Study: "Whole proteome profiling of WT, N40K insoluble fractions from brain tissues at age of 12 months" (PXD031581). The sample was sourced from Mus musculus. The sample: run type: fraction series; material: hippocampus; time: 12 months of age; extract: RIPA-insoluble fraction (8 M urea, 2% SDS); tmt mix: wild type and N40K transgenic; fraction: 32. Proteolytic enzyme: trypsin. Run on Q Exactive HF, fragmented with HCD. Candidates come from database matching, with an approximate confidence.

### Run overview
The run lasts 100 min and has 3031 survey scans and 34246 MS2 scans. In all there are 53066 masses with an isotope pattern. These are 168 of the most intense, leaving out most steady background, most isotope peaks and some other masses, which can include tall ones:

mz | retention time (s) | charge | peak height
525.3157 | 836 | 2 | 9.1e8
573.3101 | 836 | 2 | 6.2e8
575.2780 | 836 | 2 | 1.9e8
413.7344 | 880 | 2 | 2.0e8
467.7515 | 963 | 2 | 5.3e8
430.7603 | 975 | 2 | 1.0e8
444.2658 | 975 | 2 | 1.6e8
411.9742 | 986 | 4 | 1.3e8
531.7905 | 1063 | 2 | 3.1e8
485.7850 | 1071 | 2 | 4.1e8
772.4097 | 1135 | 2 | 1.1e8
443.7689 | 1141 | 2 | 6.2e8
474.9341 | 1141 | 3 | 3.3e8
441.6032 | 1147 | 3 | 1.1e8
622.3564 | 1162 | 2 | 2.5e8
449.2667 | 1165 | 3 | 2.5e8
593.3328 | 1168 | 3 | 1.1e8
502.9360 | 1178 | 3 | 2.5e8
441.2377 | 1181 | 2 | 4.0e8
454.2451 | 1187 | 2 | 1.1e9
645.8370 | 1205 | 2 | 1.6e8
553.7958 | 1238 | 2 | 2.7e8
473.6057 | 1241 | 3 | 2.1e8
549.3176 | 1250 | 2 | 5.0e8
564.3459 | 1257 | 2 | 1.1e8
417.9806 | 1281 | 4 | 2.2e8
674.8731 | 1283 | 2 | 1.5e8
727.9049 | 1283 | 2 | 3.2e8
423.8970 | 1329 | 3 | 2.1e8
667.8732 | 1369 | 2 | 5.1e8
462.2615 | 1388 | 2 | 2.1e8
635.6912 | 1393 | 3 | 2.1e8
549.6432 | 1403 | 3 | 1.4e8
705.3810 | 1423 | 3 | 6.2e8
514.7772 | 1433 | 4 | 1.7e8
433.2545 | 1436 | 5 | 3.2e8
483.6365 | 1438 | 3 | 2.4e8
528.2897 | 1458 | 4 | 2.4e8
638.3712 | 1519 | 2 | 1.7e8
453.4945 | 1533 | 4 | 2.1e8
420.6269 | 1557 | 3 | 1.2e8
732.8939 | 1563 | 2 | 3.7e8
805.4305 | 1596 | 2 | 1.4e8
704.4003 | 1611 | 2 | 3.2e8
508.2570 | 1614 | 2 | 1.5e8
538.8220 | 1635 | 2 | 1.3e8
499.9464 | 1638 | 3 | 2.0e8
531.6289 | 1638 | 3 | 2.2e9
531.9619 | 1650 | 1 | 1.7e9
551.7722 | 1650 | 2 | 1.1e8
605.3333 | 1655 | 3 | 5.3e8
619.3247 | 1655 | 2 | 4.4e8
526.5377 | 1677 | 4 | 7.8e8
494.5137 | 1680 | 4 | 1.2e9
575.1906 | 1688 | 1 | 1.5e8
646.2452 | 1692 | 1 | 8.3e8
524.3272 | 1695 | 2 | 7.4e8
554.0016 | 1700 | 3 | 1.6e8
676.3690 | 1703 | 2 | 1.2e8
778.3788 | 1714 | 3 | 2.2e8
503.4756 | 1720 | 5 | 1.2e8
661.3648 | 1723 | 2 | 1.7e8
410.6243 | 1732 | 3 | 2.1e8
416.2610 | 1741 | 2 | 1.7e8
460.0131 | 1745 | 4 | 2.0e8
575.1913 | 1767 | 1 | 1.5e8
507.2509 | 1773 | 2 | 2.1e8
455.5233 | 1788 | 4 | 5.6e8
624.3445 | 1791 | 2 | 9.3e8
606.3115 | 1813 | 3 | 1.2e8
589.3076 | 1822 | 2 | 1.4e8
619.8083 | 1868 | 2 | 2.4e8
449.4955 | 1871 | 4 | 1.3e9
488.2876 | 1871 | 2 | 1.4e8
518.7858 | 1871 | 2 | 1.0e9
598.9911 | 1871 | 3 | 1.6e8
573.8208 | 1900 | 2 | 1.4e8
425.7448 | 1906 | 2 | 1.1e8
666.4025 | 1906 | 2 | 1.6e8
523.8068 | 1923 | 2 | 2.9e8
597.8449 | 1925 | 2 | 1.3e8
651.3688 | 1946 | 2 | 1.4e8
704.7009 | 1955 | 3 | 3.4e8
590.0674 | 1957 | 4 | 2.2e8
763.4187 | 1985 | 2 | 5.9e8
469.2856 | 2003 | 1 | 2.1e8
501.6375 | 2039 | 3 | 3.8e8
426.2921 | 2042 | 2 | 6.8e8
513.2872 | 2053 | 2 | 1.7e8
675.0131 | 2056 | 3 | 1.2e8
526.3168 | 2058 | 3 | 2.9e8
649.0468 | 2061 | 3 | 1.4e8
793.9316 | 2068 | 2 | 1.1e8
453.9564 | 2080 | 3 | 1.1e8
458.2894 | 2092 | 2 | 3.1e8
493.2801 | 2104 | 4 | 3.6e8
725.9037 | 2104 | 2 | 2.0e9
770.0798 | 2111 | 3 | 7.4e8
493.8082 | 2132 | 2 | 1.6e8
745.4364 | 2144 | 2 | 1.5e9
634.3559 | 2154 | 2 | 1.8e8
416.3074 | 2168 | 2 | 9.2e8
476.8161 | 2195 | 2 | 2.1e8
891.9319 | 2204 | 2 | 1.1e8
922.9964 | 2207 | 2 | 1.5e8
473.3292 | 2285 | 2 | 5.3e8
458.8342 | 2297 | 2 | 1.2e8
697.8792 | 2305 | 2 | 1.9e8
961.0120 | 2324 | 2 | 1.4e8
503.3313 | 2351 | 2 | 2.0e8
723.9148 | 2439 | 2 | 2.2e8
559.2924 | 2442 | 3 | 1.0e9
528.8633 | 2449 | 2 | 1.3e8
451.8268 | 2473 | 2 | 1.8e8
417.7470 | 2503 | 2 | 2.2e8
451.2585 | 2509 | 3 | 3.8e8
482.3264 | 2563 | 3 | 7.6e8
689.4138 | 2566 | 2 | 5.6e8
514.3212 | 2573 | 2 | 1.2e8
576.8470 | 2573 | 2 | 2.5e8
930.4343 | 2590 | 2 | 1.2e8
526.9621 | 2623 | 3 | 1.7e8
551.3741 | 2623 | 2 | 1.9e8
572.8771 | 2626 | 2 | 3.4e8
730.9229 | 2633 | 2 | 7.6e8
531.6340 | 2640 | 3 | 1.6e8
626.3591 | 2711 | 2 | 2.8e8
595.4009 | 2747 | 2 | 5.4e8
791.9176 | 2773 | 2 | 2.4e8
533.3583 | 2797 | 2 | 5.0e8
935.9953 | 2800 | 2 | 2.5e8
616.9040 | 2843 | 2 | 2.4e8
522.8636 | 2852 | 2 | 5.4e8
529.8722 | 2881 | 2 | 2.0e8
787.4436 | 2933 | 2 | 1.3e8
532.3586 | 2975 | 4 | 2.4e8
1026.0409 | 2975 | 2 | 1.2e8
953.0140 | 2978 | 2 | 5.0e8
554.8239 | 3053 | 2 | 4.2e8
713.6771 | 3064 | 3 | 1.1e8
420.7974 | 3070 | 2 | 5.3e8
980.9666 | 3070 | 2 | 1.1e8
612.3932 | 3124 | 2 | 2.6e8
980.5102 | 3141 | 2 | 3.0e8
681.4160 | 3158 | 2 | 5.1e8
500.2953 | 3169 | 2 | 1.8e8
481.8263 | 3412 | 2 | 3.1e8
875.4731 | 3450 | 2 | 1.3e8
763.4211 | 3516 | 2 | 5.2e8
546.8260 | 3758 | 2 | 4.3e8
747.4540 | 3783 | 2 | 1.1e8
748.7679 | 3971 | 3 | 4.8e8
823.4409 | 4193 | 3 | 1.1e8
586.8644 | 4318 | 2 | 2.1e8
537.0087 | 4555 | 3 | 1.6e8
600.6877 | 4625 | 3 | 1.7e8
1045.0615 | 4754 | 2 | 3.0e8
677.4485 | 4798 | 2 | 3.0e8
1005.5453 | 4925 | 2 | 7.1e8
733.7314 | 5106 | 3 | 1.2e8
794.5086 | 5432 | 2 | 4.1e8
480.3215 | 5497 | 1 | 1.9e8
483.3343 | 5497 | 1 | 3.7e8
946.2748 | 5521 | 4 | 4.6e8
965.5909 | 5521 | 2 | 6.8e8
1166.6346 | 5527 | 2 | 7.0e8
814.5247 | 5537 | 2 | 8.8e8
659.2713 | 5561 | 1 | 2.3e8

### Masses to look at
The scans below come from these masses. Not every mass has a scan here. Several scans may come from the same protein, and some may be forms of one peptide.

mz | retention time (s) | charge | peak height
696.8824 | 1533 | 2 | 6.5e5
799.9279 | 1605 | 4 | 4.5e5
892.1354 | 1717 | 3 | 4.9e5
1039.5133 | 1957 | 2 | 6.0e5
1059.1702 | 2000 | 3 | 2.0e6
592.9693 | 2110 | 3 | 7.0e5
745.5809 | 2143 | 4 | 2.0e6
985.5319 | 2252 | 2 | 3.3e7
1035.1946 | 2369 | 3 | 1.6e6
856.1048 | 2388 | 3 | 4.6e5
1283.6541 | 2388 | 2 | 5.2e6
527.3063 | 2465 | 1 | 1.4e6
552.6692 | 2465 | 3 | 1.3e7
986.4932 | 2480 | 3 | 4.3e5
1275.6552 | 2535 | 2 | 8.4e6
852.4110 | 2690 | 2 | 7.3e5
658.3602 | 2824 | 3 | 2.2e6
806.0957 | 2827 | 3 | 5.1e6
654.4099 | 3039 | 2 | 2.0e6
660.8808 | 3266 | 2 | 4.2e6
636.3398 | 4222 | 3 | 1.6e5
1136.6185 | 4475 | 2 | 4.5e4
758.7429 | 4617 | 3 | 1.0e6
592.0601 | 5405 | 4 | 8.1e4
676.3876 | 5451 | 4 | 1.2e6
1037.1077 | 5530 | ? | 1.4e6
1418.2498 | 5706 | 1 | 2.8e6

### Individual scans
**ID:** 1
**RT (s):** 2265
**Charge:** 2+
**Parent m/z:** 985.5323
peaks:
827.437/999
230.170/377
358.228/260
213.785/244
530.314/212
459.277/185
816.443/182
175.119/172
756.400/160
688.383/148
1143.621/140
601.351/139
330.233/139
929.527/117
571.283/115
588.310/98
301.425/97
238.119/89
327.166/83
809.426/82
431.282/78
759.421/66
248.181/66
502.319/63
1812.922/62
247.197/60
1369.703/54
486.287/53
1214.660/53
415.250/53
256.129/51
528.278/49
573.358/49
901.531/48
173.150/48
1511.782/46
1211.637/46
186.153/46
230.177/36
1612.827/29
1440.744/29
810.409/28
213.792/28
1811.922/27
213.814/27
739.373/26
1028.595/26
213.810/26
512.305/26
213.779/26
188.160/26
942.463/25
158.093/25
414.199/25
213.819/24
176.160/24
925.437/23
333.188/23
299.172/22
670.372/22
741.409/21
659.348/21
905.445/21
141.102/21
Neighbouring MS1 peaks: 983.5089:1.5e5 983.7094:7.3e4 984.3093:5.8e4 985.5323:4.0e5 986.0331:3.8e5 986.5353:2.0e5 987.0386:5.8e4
Interpretation: (+229.16)-QTAASAGLVDAPAPSAASR, probability 0.99
Labelled peaks: 827.437 -> y9, 230.170 -> whole tag, 358.228 -> b1, 530.314 -> b3, 459.277 -> b2, 816.443 -> b7, 175.119 -> y1, 756.400 -> y8, 688.383 -> b5, 1143.621 -> b10, 601.351 -> b4, 330.233 -> a1, 929.527 -> b8, 571.283 -> y6-17, 588.310 -> y6, 238.119 -> internal APS-18, 327.166 -> internal APSA, 809.426 -> y9-18, 431.282 -> a2, 759.421 -> b6, 502.319 -> a3, 1369.703 -> y15, 1214.660 -> b11, 256.129 -> internal APS, 573.358 -> a4, 901.531 -> a8, 1511.782 -> y17, 1211.637 -> y13, 1612.827 -> y18, 1440.744 -> y16, 810.409 -> y9-17, 739.373 -> y8-17, 1028.595 -> b9, 512.305 -> b3-18, 942.463 -> y10, 158.093 -> y1-17, 414.199 -> internal PSAAS, 925.437 -> y10-17, 333.188 -> y3, 670.372 -> b5-18, 741.409 -> b6-18, 659.348 -> y7

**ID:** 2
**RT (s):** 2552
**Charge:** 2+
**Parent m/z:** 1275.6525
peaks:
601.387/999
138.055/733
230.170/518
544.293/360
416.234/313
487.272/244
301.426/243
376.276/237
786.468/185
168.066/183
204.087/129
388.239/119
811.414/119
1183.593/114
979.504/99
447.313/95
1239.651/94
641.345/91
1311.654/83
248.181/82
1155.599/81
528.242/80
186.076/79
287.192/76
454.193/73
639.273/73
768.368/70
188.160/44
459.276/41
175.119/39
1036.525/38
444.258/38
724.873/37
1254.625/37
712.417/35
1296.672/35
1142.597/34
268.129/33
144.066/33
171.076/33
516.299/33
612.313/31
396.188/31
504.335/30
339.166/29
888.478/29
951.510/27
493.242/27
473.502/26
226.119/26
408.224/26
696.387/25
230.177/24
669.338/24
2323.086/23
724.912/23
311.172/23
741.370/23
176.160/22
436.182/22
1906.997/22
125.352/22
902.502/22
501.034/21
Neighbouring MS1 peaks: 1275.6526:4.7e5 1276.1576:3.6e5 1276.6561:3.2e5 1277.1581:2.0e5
Interpretation: (+229.16)-GEAGPP(+15.99)GPAGFAGPP(+15.99)GADGQPGAK(+229.16), probability 0.75
Labelled peaks: 601.387 -> y4, 230.170 -> whole tag, 544.293 -> b4, 416.234 -> b2, 487.272 -> b3, 376.276 -> y1, 786.468 -> y6, 388.239 -> a2, 811.414 -> b7, 1183.593 -> b11, 979.504 -> b9, 447.313 -> y2, 1239.651 -> y11, 641.345 -> b5, 1311.654 -> b13, 1155.599 -> a11, 287.192 -> b1, 454.193 -> internal PP(+15.99)GAD, 459.276 -> a3, 1036.525 -> b10, 1254.625 -> b12, 712.417 -> y5-17, 1296.672 -> y12, 1142.597 -> y10, 268.129 -> internal GPP(+15.99), 171.076 -> internal P(+15.99)G, 516.299 -> a4, 396.188 -> internal P(+15.99)GPAG, 504.335 -> y3, 339.166 -> internal AGPP(+15.99), 951.510 -> a9, 493.242 -> internal PP(+15.99)GPAG, 226.119 -> internal QP

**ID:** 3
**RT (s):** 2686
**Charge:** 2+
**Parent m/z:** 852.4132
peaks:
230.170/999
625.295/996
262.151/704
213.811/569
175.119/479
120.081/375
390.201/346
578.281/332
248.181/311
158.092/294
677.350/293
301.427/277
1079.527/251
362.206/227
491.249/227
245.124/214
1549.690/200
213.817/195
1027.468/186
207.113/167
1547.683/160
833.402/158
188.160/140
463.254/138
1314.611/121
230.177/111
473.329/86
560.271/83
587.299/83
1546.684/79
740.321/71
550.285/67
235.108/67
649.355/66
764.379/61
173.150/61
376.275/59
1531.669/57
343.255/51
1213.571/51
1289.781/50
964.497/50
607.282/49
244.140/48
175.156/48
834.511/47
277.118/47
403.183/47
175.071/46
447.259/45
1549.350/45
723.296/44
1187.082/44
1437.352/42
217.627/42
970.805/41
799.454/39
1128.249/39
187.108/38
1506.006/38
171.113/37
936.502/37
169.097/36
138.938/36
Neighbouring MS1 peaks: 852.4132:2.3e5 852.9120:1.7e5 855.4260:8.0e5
Interpretation: (+229.16)-C(+57.02)TSVSSLDSFESR, probability 0.99
Labelled peaks: 230.170 -> whole tag, 625.295 -> y5, 262.151 -> y2, 175.119 -> y1, 120.081 -> imm F, 390.201 -> b1, 578.281 -> b3, 158.092 -> y1-17, 677.350 -> b4, 1079.527 -> b8, 362.206 -> a1, 491.249 -> b2, 245.124 -> y2-17, 1027.468 -> y9, 207.113 -> internal SF-28, 833.402 -> b6-18, 463.254 -> a2, 1314.611 -> y12, 560.271 -> b3-18, 740.321 -> y6, 550.285 -> a3, 235.108 -> internal SF, 649.355 -> a4, 764.379 -> b5, 1213.571 -> y11, 964.497 -> b7, 607.282 -> y11(2+), 244.140 -> y2-18, 277.118 -> internal FE, 403.183 -> internal SSLD, 175.071 -> internal SS, 723.296 -> y6-17, 187.108 -> internal SV, 936.502 -> a7, 169.097 -> internal SV-18

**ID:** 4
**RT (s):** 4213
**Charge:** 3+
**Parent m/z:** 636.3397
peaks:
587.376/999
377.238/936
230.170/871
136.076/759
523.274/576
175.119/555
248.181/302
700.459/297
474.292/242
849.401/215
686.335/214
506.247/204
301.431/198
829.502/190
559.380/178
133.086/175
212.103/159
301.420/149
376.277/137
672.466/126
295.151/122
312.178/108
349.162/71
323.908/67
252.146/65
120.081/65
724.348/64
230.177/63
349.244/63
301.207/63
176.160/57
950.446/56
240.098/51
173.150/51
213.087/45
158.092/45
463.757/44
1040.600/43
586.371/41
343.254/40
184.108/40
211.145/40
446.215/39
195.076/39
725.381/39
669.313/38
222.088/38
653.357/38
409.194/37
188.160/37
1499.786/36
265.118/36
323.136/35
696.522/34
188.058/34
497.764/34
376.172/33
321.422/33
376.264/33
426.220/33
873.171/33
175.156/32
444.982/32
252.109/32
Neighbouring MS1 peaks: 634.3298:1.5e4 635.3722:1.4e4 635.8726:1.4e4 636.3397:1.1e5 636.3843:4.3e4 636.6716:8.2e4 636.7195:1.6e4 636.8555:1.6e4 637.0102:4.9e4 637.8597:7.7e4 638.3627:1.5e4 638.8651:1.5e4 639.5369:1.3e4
Interpretation: (+229.16)-FPLIEQTYYPNHR, probability 0.99
Labelled peaks: 587.376 -> b3, 377.238 -> b1, 230.170 -> whole tag, 136.076 -> imm Y, 523.274 -> y4, 175.119 -> y1, 700.459 -> b4, 474.292 -> b2, 849.401 -> y6, 686.335 -> y5, 506.247 -> y4-17, 829.502 -> b5, 559.380 -> a3, 212.103 -> internal PN, 672.466 -> a4, 295.151 -> y2-17, 312.178 -> y2, 349.162 -> internal PNH, 120.081 -> imm F, 349.244 -> a1, 950.446 -> y7, 158.092 -> y1-17, 1040.600 -> b7-18, 184.108 -> internal PN-28, 211.145 -> internal PL, 669.313 -> y5-17, 409.194 -> y3-17, 265.118 -> internal TY, 426.220 -> y3, 252.109 -> internal NH

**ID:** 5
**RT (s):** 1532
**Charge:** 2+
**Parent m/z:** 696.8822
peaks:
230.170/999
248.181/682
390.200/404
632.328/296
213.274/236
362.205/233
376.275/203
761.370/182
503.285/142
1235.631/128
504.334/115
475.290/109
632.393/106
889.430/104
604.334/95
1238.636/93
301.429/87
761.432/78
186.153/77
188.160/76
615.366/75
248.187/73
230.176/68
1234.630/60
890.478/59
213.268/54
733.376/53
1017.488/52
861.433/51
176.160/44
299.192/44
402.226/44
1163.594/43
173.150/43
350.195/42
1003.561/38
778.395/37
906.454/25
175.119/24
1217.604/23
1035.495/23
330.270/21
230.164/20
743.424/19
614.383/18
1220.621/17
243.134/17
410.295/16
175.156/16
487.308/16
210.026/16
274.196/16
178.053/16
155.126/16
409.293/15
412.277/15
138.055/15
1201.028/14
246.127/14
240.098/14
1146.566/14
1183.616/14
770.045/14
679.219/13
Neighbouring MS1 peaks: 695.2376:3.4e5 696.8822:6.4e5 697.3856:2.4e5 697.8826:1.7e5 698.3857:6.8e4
Interpretation: (+229.16)-C(+57.02)LEEQQK(+229.16), probability 0.99
Labelled peaks: 230.170 -> whole tag, 390.200 -> b1, 632.328 -> b3, 362.205 -> a1, 376.275 -> y1, 761.370 -> b4, 503.285 -> b2, 504.334 -> y2, 475.290 -> a2, 632.393 -> y3, 889.430 -> b5, 604.334 -> a3, 761.432 -> y4, 615.366 -> y3-17, 890.478 -> y5, 733.376 -> a4, 1017.488 -> b6, 861.433 -> a5, 1003.561 -> y6, 743.424 -> y4-18, 614.383 -> y3-18, 243.134 -> internal LE, 487.308 -> y2-17

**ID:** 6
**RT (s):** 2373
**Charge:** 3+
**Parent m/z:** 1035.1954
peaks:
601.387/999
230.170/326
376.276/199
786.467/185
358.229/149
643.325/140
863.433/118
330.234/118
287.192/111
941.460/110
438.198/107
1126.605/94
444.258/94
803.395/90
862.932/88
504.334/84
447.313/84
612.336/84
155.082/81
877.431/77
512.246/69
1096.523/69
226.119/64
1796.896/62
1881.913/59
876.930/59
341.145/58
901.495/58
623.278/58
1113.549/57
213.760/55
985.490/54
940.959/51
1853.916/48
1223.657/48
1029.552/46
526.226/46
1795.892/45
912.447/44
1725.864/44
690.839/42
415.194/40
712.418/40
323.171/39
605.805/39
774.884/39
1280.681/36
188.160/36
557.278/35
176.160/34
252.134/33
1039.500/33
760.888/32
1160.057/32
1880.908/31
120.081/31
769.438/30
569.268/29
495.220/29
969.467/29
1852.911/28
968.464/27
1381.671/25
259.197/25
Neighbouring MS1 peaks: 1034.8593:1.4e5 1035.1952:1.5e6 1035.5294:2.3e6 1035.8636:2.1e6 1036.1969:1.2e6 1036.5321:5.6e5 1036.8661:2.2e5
Interpretation: (+229.16)-GAP(+15.99)GDRGEAGPP(+15.99)GPAGFAGPPGADGQPGAK(+229.16), probability 0.70
Labelled peaks: 601.387 -> y4, 230.170 -> whole tag, 376.276 -> y1, 786.467 -> y6, 358.229 -> b2, 643.325 -> b5, 330.234 -> a2, 287.192 -> b1, 941.460 -> b19(2+)+i, 438.198 -> internal PPGAD, 1126.605 -> y10, 803.395 -> b16(2+), 504.334 -> y3, 447.313 -> y2, 612.336 -> y11(2+), 155.082 -> internal GP, 877.431 -> b17(2+)+i, 1096.523 -> b10-17, 226.119 -> internal QP, 1881.913 -> b19+i, 876.930 -> b17(2+), 341.145 -> internal PGAD, 901.495 -> y7, 1113.549 -> b10, 985.490 -> b8, 940.959 -> b19(2+), 1853.916 -> a19+i, 1223.657 -> y11, 1029.552 -> y9, 526.226 -> internal PGADGQ, 912.447 -> b18(2+), 690.839 -> b13(2+), 712.418 -> y5-17, 323.171 -> internal AGPP, 605.805 -> b11(2+), 774.884 -> b15(2+), 1280.681 -> y12, 557.278 -> b10(2+), 252.134 -> internal GPP, 1039.500 -> b9-17, 1880.908 -> b19, 120.081 -> imm F, 769.438 -> y6-17, 495.220 -> internal PPGADG, 969.467 -> b8-17+i, 1852.911 -> a19, 968.464 -> b8-17, 259.197 -> a1

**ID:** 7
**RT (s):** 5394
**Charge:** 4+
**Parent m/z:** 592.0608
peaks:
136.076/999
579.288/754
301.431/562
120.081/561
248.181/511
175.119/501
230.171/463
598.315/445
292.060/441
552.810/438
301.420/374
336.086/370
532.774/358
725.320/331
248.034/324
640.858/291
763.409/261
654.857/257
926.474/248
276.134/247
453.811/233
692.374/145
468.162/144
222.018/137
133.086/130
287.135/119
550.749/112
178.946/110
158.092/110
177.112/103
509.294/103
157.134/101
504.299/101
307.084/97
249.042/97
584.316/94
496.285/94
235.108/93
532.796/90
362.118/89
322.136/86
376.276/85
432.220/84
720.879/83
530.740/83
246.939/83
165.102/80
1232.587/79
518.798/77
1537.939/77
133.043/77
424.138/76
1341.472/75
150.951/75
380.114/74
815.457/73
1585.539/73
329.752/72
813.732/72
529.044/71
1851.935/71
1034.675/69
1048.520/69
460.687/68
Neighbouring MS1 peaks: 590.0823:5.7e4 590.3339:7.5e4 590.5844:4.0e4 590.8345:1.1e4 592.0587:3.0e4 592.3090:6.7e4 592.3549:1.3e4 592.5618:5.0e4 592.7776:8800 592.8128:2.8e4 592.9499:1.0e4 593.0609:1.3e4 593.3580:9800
Interpretation: (+229.16)-SHNRPLTC(+57.02)IMYAIFQER, probability 0.99
Labelled peaks: 136.076 -> imm Y, 579.288 -> y4, 120.081 -> imm F, 175.119 -> y1, 230.171 -> whole tag, 598.315 -> b8(2+), 763.409 -> y6, 654.857 -> b9(2+), 926.474 -> y7, 692.374 -> y5, 287.135 -> y2-17, 158.092 -> y1-17, 509.294 -> b7-18(2+), 432.220 -> y3, 133.043 -> imm C(cam)

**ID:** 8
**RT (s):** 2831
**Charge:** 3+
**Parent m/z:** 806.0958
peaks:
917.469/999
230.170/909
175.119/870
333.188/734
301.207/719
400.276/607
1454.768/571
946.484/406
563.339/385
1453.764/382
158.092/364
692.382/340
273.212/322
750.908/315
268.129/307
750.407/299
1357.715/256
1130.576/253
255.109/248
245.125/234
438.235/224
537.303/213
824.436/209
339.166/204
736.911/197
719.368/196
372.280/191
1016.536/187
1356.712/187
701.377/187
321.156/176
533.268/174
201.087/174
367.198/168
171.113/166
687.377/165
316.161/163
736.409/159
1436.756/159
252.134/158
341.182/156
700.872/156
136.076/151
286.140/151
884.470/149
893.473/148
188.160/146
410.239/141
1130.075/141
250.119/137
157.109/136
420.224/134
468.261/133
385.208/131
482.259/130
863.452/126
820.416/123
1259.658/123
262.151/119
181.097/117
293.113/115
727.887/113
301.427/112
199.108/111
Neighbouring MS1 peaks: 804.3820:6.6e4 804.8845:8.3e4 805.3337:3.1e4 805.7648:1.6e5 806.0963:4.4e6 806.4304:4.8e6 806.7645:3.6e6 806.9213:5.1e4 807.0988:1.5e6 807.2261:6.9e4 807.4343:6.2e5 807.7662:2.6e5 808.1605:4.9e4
Interpretation: (+229.16)-AVYEDRPPGSVVPTSVAEASR, probability 0.99
Labelled peaks: 917.469 -> y9, 230.170 -> whole tag, 175.119 -> y1, 333.188 -> y3, 301.207 -> b1, 400.276 -> b2, 1454.768 -> y15+i, 946.484 -> b6-17, 563.339 -> b3, 1453.764 -> y15, 158.092 -> y1-17, 692.382 -> b4, 273.212 -> a1, 750.908 -> b12(2+)+i, 268.129 -> internal PTS-18, 750.407 -> b12(2+), 1357.715 -> y14+i, 245.125 -> y2-17, 438.235 -> internal PPGSV, 537.303 -> internal PPGSVV, 339.166 -> internal PPGS, 719.368 -> y7, 372.280 -> a2, 1016.536 -> y10, 1356.712 -> y14, 701.377 -> b11(2+)+i, 533.268 -> y5, 201.087 -> internal AE, 171.113 -> internal VA, 316.161 -> y3-17, 252.134 -> internal PPG, 341.182 -> internal PGSV, 700.872 -> b11(2+), 136.076 -> imm Y, 286.140 -> internal PTS, 157.109 -> y1-18, 385.208 -> internal VPTS, 482.259 -> b6(2+), 820.416 -> y8, 1259.658 -> y13, 262.151 -> y2, 181.097 -> internal PT-18, 293.113 -> internal YE, 199.108 -> internal PT

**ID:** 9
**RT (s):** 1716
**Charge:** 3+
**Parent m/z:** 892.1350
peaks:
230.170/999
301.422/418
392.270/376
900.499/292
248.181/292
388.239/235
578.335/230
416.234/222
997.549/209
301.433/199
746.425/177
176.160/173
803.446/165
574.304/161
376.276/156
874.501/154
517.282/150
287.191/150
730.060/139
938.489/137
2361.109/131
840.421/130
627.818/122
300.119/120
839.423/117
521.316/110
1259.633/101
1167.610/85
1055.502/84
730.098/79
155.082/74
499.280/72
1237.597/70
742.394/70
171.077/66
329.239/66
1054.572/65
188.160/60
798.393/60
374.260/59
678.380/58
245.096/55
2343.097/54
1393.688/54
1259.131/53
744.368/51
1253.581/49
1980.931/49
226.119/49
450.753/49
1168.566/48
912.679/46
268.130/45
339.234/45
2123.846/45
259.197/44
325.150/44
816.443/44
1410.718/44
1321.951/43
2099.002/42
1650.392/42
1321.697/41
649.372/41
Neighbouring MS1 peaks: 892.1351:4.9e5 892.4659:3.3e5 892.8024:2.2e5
Interpretation: no peptide assigned

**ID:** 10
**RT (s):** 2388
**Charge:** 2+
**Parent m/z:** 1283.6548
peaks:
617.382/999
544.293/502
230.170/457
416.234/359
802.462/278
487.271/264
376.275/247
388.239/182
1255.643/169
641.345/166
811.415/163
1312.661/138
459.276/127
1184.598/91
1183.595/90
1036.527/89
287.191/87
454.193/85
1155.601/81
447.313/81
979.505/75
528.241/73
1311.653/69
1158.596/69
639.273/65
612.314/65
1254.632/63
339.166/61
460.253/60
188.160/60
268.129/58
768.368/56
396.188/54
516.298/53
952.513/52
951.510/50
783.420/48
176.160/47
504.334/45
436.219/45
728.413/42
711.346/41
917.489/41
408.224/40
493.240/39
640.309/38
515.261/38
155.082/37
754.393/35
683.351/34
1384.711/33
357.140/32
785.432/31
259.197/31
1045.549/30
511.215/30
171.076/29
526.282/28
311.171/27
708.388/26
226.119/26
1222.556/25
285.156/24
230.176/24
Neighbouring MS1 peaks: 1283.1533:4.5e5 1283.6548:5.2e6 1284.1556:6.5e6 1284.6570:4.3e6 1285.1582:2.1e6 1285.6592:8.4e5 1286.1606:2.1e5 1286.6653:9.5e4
Interpretation: (+229.16)-GEAGPP(+15.99)GPAGFAGPP(+15.99)GADGQP(+15.99)GAK(+229.16), probability 0.90
Labelled peaks: 617.382 -> y4, 544.293 -> b4, 230.170 -> whole tag, 416.234 -> b2, 802.462 -> y6, 487.271 -> b3, 376.275 -> y1, 388.239 -> a2, 1255.643 -> y11, 641.345 -> b5, 811.415 -> b7, 1312.661 -> y12, 459.276 -> a3, 1184.598 -> b11+i, 1183.595 -> b11, 1036.527 -> b10, 287.191 -> b1, 454.193 -> internal PP(+15.99)GAD, 1155.601 -> a11, 447.313 -> y2, 979.505 -> b9, 1311.653 -> b13, 1158.596 -> y10, 1254.632 -> b12, 339.166 -> internal AGPP(+15.99), 268.129 -> internal GPP(+15.99), 396.188 -> internal P(+15.99)GPAG, 516.298 -> a4, 952.513 -> a9+i, 951.510 -> a9, 783.420 -> a7, 504.334 -> y3, 436.219 -> internal PP(+15.99)GPA, 728.413 -> y5-17, 917.489 -> y7, 493.240 -> internal PP(+15.99)GPAG, 155.082 -> internal GP, 754.393 -> b6, 683.351 -> y13-18(2+), 357.140 -> internal P(+15.99)GAD, 785.432 -> y6-17, 259.197 -> a1, 1045.549 -> y9, 511.215 -> internal PP(+15.99)GADG, 171.076 -> internal P(+15.99)G, 526.282 -> b4-18, 226.119 -> internal AGP

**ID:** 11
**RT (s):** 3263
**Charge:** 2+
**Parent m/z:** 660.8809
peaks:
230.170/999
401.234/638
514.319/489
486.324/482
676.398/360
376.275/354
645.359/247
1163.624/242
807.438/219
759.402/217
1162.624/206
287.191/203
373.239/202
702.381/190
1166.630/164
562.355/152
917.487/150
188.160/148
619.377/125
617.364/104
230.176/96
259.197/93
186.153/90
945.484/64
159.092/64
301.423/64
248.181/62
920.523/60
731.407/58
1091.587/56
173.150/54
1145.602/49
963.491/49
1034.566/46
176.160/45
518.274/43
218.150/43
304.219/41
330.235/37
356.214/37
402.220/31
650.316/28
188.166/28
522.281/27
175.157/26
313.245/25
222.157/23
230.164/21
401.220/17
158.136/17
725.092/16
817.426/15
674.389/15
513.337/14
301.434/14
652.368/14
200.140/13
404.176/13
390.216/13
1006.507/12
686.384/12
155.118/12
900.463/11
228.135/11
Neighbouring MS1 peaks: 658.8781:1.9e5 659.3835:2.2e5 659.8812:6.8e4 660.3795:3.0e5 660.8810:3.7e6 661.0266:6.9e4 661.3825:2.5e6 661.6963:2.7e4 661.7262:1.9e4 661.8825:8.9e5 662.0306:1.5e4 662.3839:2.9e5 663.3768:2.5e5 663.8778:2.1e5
Interpretation: (+229.16)-GNLMGGWK(+229.16), probability 0.99
Labelled peaks: 230.170 -> whole tag, 401.234 -> b2, 514.319 -> b3, 486.324 -> a3, 676.398 -> y4, 376.275 -> y1, 645.359 -> b4, 807.438 -> y5, 759.402 -> b6, 287.191 -> b1, 373.239 -> a2, 702.381 -> b5, 562.355 -> y2, 917.487 -> a7, 619.377 -> y3, 617.364 -> a4, 259.197 -> a1, 945.484 -> b7, 159.092 -> imm W, 920.523 -> y6, 731.407 -> a6, 1034.566 -> y7, 674.389 -> a5, 652.368 -> p-17(2+), 200.140 -> internal NL-28, 228.135 -> internal NL

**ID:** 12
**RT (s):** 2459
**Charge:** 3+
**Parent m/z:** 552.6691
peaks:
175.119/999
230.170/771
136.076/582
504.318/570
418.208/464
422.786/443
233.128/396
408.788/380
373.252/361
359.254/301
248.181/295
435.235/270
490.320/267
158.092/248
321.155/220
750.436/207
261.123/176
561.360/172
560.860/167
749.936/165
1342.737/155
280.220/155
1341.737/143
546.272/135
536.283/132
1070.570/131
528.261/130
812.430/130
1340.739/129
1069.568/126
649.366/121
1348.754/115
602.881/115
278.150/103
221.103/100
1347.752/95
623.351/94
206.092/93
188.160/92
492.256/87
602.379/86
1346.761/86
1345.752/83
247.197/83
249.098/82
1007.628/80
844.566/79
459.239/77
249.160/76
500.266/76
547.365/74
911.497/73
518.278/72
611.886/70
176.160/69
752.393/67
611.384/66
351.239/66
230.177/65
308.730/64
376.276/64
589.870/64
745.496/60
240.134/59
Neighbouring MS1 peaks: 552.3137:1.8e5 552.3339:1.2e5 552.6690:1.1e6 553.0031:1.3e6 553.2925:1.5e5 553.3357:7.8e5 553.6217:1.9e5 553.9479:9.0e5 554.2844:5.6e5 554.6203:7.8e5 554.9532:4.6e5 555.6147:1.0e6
Interpretation: (+229.16)-K(+229.16)GTVYLTPYR, probability 0.99
Labelled peaks: 175.119 -> y1, 230.170 -> whole tag, 136.076 -> imm Y, 504.318 -> b5(2+), 418.208 -> y3-17, 422.786 -> b4(2+), 233.128 -> internal PY-28, 373.252 -> b3(2+), 435.235 -> y3, 158.092 -> y1-17, 321.155 -> y2-17, 261.123 -> internal PY, 561.360 -> b6(2+)+i, 560.860 -> b6(2+), 536.283 -> y4, 1070.570 -> y9+i, 812.430 -> y6, 1069.568 -> y9, 649.366 -> y5, 602.881 -> b7-18(2+)+i, 602.379 -> b7-18(2+), 1007.628 -> b5, 844.566 -> b4, 911.497 -> y7, 611.886 -> b7(2+)+i, 611.384 -> b7(2+), 745.496 -> b3

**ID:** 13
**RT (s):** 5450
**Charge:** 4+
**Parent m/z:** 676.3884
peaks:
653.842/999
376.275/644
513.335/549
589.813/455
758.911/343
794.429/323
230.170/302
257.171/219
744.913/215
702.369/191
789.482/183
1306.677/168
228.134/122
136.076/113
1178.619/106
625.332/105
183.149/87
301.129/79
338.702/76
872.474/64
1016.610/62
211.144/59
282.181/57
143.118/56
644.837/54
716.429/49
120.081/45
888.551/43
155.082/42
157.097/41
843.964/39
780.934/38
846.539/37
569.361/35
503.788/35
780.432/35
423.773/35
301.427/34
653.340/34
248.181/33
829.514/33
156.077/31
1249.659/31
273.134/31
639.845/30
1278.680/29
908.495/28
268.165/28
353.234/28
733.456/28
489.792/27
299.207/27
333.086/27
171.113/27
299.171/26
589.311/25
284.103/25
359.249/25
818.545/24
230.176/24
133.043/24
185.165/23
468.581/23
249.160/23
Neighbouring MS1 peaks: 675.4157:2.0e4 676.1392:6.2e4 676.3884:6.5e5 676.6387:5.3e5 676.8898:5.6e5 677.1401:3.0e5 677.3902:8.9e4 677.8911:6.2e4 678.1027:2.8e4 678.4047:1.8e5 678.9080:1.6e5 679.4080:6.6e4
Interpretation: (+229.16)-RVTFLC(+57.02)GDAGPLAVGAVIYHK(+229.16), probability 0.99
Labelled peaks: 653.842 -> b10(2+), 376.275 -> y1, 513.335 -> y2, 589.813 -> b8(2+), 758.911 -> b12(2+), 794.429 -> b13(2+), 230.170 -> whole tag, 257.171 -> y2(2+), 702.369 -> b11(2+), 789.482 -> y4, 1306.677 -> b10, 228.134 -> internal AVG, 136.076 -> imm Y, 1178.619 -> b8, 625.332 -> b9(2+), 183.149 -> internal PL-28, 301.129 -> internal YH, 338.702 -> y3(2+), 872.474 -> b15(2+), 1016.610 -> y7, 211.144 -> internal PL, 282.181 -> internal PLA, 143.118 -> internal AV-28, 644.837 -> b10-18(2+), 716.429 -> b4-17, 120.081 -> imm F, 888.551 -> y5, 155.082 -> internal GP, 157.097 -> internal VG, 843.964 -> b14(2+), 846.539 -> b5, 569.361 -> b3-17, 503.788 -> b6(2+), 423.773 -> b5(2+), 829.514 -> b5-17, 1249.659 -> b9, 273.134 -> internal YH-28, 1278.680 -> a10, 268.165 -> internal GPL, 733.456 -> b4, 333.086 -> internal C(+57.02)GD, 171.113 -> internal AV, 299.171 -> internal AVGA, 359.249 -> y1-17, 818.545 -> a5, 133.043 -> imm C(cam)

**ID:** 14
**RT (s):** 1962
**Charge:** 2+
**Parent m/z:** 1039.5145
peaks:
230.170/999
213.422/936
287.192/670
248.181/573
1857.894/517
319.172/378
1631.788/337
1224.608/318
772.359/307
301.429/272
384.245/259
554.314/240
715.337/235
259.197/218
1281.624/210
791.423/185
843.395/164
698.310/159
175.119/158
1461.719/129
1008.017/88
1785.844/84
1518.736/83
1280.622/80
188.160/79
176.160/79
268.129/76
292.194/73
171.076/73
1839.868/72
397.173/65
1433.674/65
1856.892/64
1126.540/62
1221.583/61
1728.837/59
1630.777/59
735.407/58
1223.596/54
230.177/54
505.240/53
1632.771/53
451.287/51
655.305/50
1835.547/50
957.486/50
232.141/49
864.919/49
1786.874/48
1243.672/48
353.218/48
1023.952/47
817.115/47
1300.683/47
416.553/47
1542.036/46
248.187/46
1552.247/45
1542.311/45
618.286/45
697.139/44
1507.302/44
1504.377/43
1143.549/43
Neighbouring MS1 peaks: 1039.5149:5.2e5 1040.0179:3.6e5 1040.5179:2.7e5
Interpretation: (+229.16)-GPP(+15.99)GPM(+15.99)GPP(+15.99)GLAGPP(+15.99)GESGR, probability 0.65; (+229.16)-GPP(+15.99)GP(+15.99)MGPP(+15.99)GLAGPP(+15.99)GESGR, probability 0.05
Labelled peaks, taking the likeliest candidate: 230.170 -> whole tag, 287.192 -> b1, 319.172 -> y3, 772.359 -> y8, 384.245 -> b2, 554.314 -> b4, 715.337 -> y7, 259.197 -> a1, 791.423 -> b7-64, 843.395 -> y9, 698.310 -> y7-17, 175.119 -> y1, 1280.622 -> y14, 268.129 -> internal PP(+15.99)G, 397.173 -> internal PP(+15.99)GE, 1126.540 -> y12, 1630.777 -> y18-64, 1223.596 -> y13, 505.240 -> y5, 232.141 -> y2, 618.286 -> y6

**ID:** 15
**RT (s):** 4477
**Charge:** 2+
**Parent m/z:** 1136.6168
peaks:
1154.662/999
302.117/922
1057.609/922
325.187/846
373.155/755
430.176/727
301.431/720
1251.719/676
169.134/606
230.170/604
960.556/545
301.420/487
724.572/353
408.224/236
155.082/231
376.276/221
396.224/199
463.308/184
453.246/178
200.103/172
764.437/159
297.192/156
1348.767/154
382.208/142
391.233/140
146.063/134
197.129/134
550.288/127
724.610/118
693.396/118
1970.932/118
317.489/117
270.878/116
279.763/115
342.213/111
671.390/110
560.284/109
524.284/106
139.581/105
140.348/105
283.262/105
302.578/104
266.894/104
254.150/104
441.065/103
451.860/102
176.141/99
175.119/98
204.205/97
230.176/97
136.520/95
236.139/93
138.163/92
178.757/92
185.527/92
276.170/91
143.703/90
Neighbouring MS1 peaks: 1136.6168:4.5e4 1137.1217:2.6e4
Interpretation: (+42.01)-MQAGPVQAVPPPPPVATESK(+229.16), probability 0.99
Labelled peaks: 1154.662 -> y9, 302.117 -> b2, 1057.609 -> y8, 325.187 -> internal PVQ, 373.155 -> b3, 430.176 -> b4, 1251.719 -> y10, 169.134 -> internal PV-28, 230.170 -> whole tag, 960.556 -> y7, 155.082 -> internal GP, 376.276 -> y1, 396.224 -> internal PVQA, 463.308 -> y2, 200.103 -> internal QA, 764.437 -> y5, 1348.767 -> y11, 382.208 -> internal GPVQ, 391.233 -> internal VPPP, 146.063 -> a1, 197.129 -> internal PV, 693.396 -> y4, 254.150 -> internal GPV

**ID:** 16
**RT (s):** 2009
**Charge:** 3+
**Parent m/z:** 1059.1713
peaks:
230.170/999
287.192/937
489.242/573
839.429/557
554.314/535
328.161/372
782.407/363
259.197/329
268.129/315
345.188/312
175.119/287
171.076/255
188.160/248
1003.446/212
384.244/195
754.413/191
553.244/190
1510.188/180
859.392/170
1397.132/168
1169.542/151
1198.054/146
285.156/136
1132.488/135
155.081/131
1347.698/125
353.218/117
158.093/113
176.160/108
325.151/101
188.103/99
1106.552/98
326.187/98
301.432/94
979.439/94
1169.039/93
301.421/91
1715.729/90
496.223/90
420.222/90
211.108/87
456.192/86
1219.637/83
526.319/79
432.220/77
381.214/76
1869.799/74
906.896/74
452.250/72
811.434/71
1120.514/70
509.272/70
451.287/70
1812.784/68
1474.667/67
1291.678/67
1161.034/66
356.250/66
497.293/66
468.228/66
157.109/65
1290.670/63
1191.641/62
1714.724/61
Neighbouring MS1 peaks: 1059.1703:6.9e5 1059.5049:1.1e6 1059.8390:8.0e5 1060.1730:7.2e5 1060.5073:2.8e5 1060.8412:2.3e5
Interpretation: (+229.16)-GPP(+15.99)GPMGPP(+15.99)GLAGPP(+15.99)GESGREGSP(+15.99)GAEGSP(+15.99)GR, probability 0.75
Labelled peaks: 230.170 -> whole tag, 287.192 -> b1, 489.242 -> y5, 839.429 -> b7, 554.314 -> b4, 328.161 -> y3-17, 782.407 -> b6, 259.197 -> a1, 268.129 -> internal PP(+15.99)G, 345.188 -> y3, 175.119 -> y1, 171.076 -> internal P(+15.99)G, 1003.446 -> y11, 384.244 -> b2, 754.413 -> a6, 553.244 -> internal PP(+15.99)GPMG, 859.392 -> y9, 1169.542 -> y25(2+)+i, 1132.488 -> y12, 155.081 -> internal GP, 1347.698 -> b13, 158.093 -> y1-17, 325.151 -> internal GPP(+15.99)G, 1106.552 -> b10, 1169.039 -> y25(2+), 1715.729 -> y18-17+i, 496.223 -> internal PP(+15.99)GPM, 211.108 -> internal PP(+15.99), 456.192 -> internal P(+15.99)GPMG, 1219.637 -> b11, 526.319 -> a4, 432.220 -> y4, 381.214 -> internal PP(+15.99)GL, 452.250 -> internal PP(+15.99)GLA, 811.434 -> a7, 1120.514 -> y24(2+), 509.272 -> internal PP(+15.99)GLAG, 1291.678 -> b12+i, 356.250 -> a2, 497.293 -> b3, 157.109 -> y1-18, 1290.670 -> b12, 1191.641 -> a11, 1714.724 -> y18-17

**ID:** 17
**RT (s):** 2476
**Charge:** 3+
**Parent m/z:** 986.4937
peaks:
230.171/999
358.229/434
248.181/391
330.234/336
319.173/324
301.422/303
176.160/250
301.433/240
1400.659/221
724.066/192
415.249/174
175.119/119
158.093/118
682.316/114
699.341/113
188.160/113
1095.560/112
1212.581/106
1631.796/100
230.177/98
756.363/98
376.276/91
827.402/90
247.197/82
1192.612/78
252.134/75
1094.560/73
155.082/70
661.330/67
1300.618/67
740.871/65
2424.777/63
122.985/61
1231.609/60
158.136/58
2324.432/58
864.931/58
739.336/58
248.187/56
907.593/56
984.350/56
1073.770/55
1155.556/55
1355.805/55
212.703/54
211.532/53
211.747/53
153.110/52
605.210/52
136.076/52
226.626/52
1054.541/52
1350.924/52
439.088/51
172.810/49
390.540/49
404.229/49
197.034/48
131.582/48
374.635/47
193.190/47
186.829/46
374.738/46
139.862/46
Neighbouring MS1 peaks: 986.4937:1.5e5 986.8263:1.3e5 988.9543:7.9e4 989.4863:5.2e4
Interpretation: (+229.16)-QGPSGSSGERGPPGPMGPPGLAGPPGESGR at M+1, probability 0.90
Labelled peaks: 230.171 -> whole tag, 358.229 -> b1, 330.234 -> a1, 319.173 -> y3, 415.249 -> b2, 175.119 -> y1, 158.093 -> y1-17, 682.316 -> y7-17, 699.341 -> y7, 1095.560 -> y12+i, 1212.581 -> b11-17, 756.363 -> y8, 827.402 -> y9, 252.134 -> internal GPP, 1094.560 -> y12, 740.871 -> b14(2+), 1231.609 -> y14-17, 739.336 -> y8-17, 1155.556 -> b10-17

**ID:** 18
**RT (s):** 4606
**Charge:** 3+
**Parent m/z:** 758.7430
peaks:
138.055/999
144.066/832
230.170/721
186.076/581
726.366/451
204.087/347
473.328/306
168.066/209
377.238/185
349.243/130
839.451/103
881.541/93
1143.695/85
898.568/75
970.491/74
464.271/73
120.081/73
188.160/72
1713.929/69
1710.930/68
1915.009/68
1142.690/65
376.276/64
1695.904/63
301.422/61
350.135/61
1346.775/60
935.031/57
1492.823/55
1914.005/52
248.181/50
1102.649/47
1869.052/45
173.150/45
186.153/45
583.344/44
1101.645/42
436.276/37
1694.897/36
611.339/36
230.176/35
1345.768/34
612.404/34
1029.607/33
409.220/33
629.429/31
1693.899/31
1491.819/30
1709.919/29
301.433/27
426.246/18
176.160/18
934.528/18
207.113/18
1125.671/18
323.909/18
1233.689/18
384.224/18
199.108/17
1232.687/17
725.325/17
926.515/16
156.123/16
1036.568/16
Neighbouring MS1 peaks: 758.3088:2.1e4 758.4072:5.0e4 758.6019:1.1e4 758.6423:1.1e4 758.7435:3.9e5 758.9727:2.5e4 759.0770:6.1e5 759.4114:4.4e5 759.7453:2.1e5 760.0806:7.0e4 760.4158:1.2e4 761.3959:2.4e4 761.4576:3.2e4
Interpretation: (+229.16)-FSFDIMPTARPK(+229.16) plus O-linked sugar of composition HexNAc2 (+406.159 Da), site not determined, probability 0.90
Labelled peaks: 138.055 -> HexNAc fragment oxonium, 144.066 -> HexNAc fragment oxonium, 230.170 -> whole tag, 186.076 -> HexNAc-H2O oxonium, 726.366 -> b4, 204.087 -> HexNAc oxonium, 473.328 -> y2, 168.066 -> HexNAc-2H2O oxonium, 377.238 -> b1, 349.243 -> a1, 839.451 -> b5, 881.541 -> y6-17, 1143.695 -> y8+i, 898.568 -> y6, 970.491 -> b6, 464.271 -> b2, 120.081 -> imm F, 1142.690 -> y8, 376.276 -> y1, 350.135 -> internal SFD, 1492.823 -> y11+i, 583.344 -> a3, 436.276 -> a2, 611.339 -> b3, 612.404 -> y3-17, 1029.607 -> y7, 629.429 -> y3, 1491.819 -> y11, 426.246 -> internal PTAR, 934.528 -> Y0(2+), 1125.671 -> y8-17, 199.108 -> internal PT

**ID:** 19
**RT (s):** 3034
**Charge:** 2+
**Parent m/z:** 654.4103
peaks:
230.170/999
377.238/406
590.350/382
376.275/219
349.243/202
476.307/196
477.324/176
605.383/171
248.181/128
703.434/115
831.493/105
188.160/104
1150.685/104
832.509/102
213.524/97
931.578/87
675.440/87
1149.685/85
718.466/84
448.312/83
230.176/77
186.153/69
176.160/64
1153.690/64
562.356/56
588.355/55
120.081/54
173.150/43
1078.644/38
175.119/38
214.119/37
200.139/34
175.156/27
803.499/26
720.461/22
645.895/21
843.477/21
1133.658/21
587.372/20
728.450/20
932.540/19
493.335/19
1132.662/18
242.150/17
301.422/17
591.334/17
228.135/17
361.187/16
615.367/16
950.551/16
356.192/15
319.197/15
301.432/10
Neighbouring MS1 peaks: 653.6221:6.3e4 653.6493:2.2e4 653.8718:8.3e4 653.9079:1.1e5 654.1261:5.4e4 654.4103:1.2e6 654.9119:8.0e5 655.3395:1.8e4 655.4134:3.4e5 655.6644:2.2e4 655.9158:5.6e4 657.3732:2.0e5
Interpretation: (+229.16)-FVNIQTK(+229.16), probability 0.99
Labelled peaks: 230.170 -> whole tag, 377.238 -> b1, 590.350 -> b3, 376.275 -> y1, 349.243 -> a1, 476.307 -> b2, 477.324 -> y2, 605.383 -> y3, 703.434 -> b4, 831.493 -> b5, 832.509 -> y5, 931.578 -> y6, 675.440 -> a4, 718.466 -> y4, 448.312 -> a2, 562.356 -> a3, 588.355 -> y3-17, 120.081 -> imm F, 214.119 -> internal VN, 200.139 -> internal NI-28, 803.499 -> a5, 645.895 -> p-17(2+), 587.372 -> y3-18, 932.540 -> b6, 242.150 -> internal IQ, 228.135 -> internal NI, 356.192 -> internal NIQ

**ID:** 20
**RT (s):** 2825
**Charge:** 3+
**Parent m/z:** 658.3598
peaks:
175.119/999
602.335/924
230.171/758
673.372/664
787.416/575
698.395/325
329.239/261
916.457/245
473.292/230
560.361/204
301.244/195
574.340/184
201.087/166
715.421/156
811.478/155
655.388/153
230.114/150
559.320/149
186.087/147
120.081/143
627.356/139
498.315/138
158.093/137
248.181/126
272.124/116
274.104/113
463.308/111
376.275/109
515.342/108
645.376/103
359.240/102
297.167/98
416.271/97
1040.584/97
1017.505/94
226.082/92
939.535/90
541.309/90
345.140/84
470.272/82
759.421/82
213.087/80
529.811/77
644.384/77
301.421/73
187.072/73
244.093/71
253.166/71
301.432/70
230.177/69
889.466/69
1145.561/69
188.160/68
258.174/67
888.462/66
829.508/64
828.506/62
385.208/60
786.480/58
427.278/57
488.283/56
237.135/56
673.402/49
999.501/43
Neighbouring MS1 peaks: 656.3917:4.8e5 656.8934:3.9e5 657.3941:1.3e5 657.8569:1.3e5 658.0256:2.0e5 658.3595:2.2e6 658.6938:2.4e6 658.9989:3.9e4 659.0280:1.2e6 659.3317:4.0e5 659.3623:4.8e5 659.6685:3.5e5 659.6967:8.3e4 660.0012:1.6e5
Interpretation: (+229.16)-VSGEANETQIAEALRR, probability 0.99
Labelled peaks: 175.119 -> y1, 602.335 -> b4, 230.171 -> whole tag, 673.372 -> b5, 787.416 -> b6, 698.395 -> y6-17, 329.239 -> b1, 916.457 -> b7, 473.292 -> b3, 301.244 -> a1, 574.340 -> a4, 201.087 -> internal EA, 715.421 -> y6, 811.478 -> y7-17, 230.114 -> internal TQ, 186.087 -> internal AN, 627.356 -> y5-17, 498.315 -> y4-17, 158.093 -> y1-17, 272.124 -> internal AEA, 274.104 -> internal SGE, 515.342 -> y4, 645.376 -> a5, 416.271 -> b2, 1040.584 -> y9-17, 1017.505 -> b8, 226.082 -> internal NE-18, 939.535 -> y8-17, 345.140 -> internal NET, 470.272 -> y8-17(2+), 759.421 -> a6, 644.384 -> y5, 187.072 -> internal GE, 244.093 -> internal NE, 889.466 -> a7+i, 1145.561 -> b9, 258.174 -> y4(2+), 888.462 -> a7, 829.508 -> y7+i, 828.506 -> y7, 385.208 -> internal IAEA, 427.278 -> y3-17, 999.501 -> b8-18

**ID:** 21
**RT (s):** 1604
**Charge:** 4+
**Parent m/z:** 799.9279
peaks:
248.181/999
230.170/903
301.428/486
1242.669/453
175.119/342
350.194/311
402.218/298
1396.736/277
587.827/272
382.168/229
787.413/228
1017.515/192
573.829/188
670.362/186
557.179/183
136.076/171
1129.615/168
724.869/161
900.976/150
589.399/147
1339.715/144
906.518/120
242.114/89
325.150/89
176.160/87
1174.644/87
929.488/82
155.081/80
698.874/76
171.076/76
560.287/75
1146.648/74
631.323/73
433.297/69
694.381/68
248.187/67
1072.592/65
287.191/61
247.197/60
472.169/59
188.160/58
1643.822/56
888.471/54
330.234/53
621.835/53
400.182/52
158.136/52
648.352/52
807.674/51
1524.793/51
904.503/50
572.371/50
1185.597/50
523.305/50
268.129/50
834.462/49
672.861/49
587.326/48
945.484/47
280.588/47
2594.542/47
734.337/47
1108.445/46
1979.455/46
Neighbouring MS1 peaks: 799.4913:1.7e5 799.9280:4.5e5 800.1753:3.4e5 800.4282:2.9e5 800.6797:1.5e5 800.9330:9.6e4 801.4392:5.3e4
Interpretation: (+229.16)-GDTGAK(+229.16)GEP(+15.99)GATGVQGPP(+15.99)GPAGEEGK(+229.16)R, probability 0.75
Labelled peaks: 230.170 -> whole tag, 1242.669 -> y10, 175.119 -> y1, 402.218 -> b2, 1396.736 -> y12, 587.827 -> b8(2+), 787.413 -> b13(2+), 670.362 -> y11(2+), 1129.615 -> y9, 900.976 -> b15(2+), 589.399 -> y3, 1339.715 -> y11, 242.114 -> internal P(+15.99)GA, 325.150 -> internal GPP(+15.99)G, 1174.644 -> b8, 929.488 -> b16(2+), 698.874 -> y12(2+), 560.287 -> b4, 1146.648 -> a8, 631.323 -> b5, 1072.592 -> y8, 287.191 -> b1, 621.835 -> y10(2+), 400.182 -> internal P(+15.99)GATG, 1524.793 -> y13, 904.503 -> y6, 572.371 -> y3-17, 523.305 -> b7(2+), 268.129 -> internal GPP(+15.99), 672.861 -> b10(2+)

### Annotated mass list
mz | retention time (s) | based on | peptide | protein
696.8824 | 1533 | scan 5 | (+229.16)-C(+57.02)LEEQQK(+229.16) | Nek9
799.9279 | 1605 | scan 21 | (+229.16)-GDTGAK(+229.16)GEP(+15.99)GATGVQGPP(+15.99)GPAGEEGK(+229.16)R (uncertain) | Col1a1, if the peptide is right
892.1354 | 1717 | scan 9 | unknown | -
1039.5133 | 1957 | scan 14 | (+229.16)-GPP(+15.99)GPM(+15.99)GPP(+15.99)GLAGPP(+15.99)GESGR (uncertain) | Col1a1, if the peptide is right
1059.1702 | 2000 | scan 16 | (+229.16)-GPP(+15.99)GPMGPP(+15.99)GLAGPP(+15.99)GESGREGSP(+15.99)GAEGSP(+15.99)GR (uncertain) | Col1a1, if the peptide is right
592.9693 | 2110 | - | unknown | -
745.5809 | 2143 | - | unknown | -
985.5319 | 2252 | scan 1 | (+229.16)-QTAASAGLVDAPAPSAASR | Syn2
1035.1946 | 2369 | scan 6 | (+229.16)-GAP(+15.99)GDRGEAGPP(+15.99)GPAGFAGPPGADGQPGAK(+229.16) (uncertain) | Col1a1, if the peptide is right
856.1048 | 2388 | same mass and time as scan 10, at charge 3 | (+229.16)-GEAGPP(+15.99)GPAGFAGPP(+15.99)GADGQP(+15.99)GAK(+229.16) | Col1a1
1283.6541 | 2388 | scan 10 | (+229.16)-GEAGPP(+15.99)GPAGFAGPP(+15.99)GADGQP(+15.99)GAK(+229.16) | Col1a1
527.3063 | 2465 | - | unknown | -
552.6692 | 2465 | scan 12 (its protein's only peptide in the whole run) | (+229.16)-K(+229.16)GTVYLTPYR | Wbp2 (rests on one peptide)
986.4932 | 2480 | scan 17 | (+229.16)-QGPSGSSGERGPPGPMGPPGLAGPPGESGR at M+1 | Col1a1
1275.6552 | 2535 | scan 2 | (+229.16)-GEAGPP(+15.99)GPAGFAGPP(+15.99)GADGQPGAK(+229.16) (uncertain) | Col1a1, if the peptide is right
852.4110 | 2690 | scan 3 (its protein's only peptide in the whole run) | (+229.16)-C(+57.02)TSVSSLDSFESR | Apc (rests on one peptide)
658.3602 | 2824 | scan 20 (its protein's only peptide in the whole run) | (+229.16)-VSGEANETQIAEALRR | Zyg11b (rests on one peptide)
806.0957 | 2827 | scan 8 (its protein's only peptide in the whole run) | (+229.16)-AVYEDRPPGSVVPTSVAEASR | Wdr13 (rests on one peptide)
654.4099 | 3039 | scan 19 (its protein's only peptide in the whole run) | (+229.16)-FVNIQTK(+229.16) | Garem1 (rests on one peptide)
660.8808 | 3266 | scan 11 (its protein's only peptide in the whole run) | (+229.16)-GNLMGGWK(+229.16) | Cbln1 (or a close relative) (rests on one peptide)
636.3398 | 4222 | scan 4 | (+229.16)-FPLIEQTYYPNHR | Syn2
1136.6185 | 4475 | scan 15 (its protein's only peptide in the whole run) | (+42.01)-MQAGPVQAVPPPPPVATESK(+229.16) | Sf3a1 (rests on one peptide)
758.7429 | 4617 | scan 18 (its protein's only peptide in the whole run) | (+229.16)-FSFDIMPTARPK(+229.16), carrying O-linked sugar of composition HexNAc2 (+406.159 Da) at an undetermined site | Rtn4rl1 (rests on one peptide)
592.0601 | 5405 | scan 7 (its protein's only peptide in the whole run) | (+229.16)-SHNRPLTC(+57.02)IMYAIFQER | Pde4b (rests on one peptide)
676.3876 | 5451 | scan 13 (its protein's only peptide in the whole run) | (+229.16)-RVTFLC(+57.02)GDAGPLAVGAVIYHK(+229.16) | Lancl2 (rests on one peptide)
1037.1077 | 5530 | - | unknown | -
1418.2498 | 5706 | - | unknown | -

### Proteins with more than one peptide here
- Scans 1 and 4: 2 peptides of Synapsin-2 (Syn2, Q64332). These scans cover residues 94-112 and 245-257 of its 586 residues.
- Scans 10 and 17: 2 peptides of Collagen alpha-1(I) chain (Col1a1, P11087). These scans cover residues 792-815 and 974-1003 of its 1453 residues. Scans 2, 6, 14, 16 and 21 may belong here too.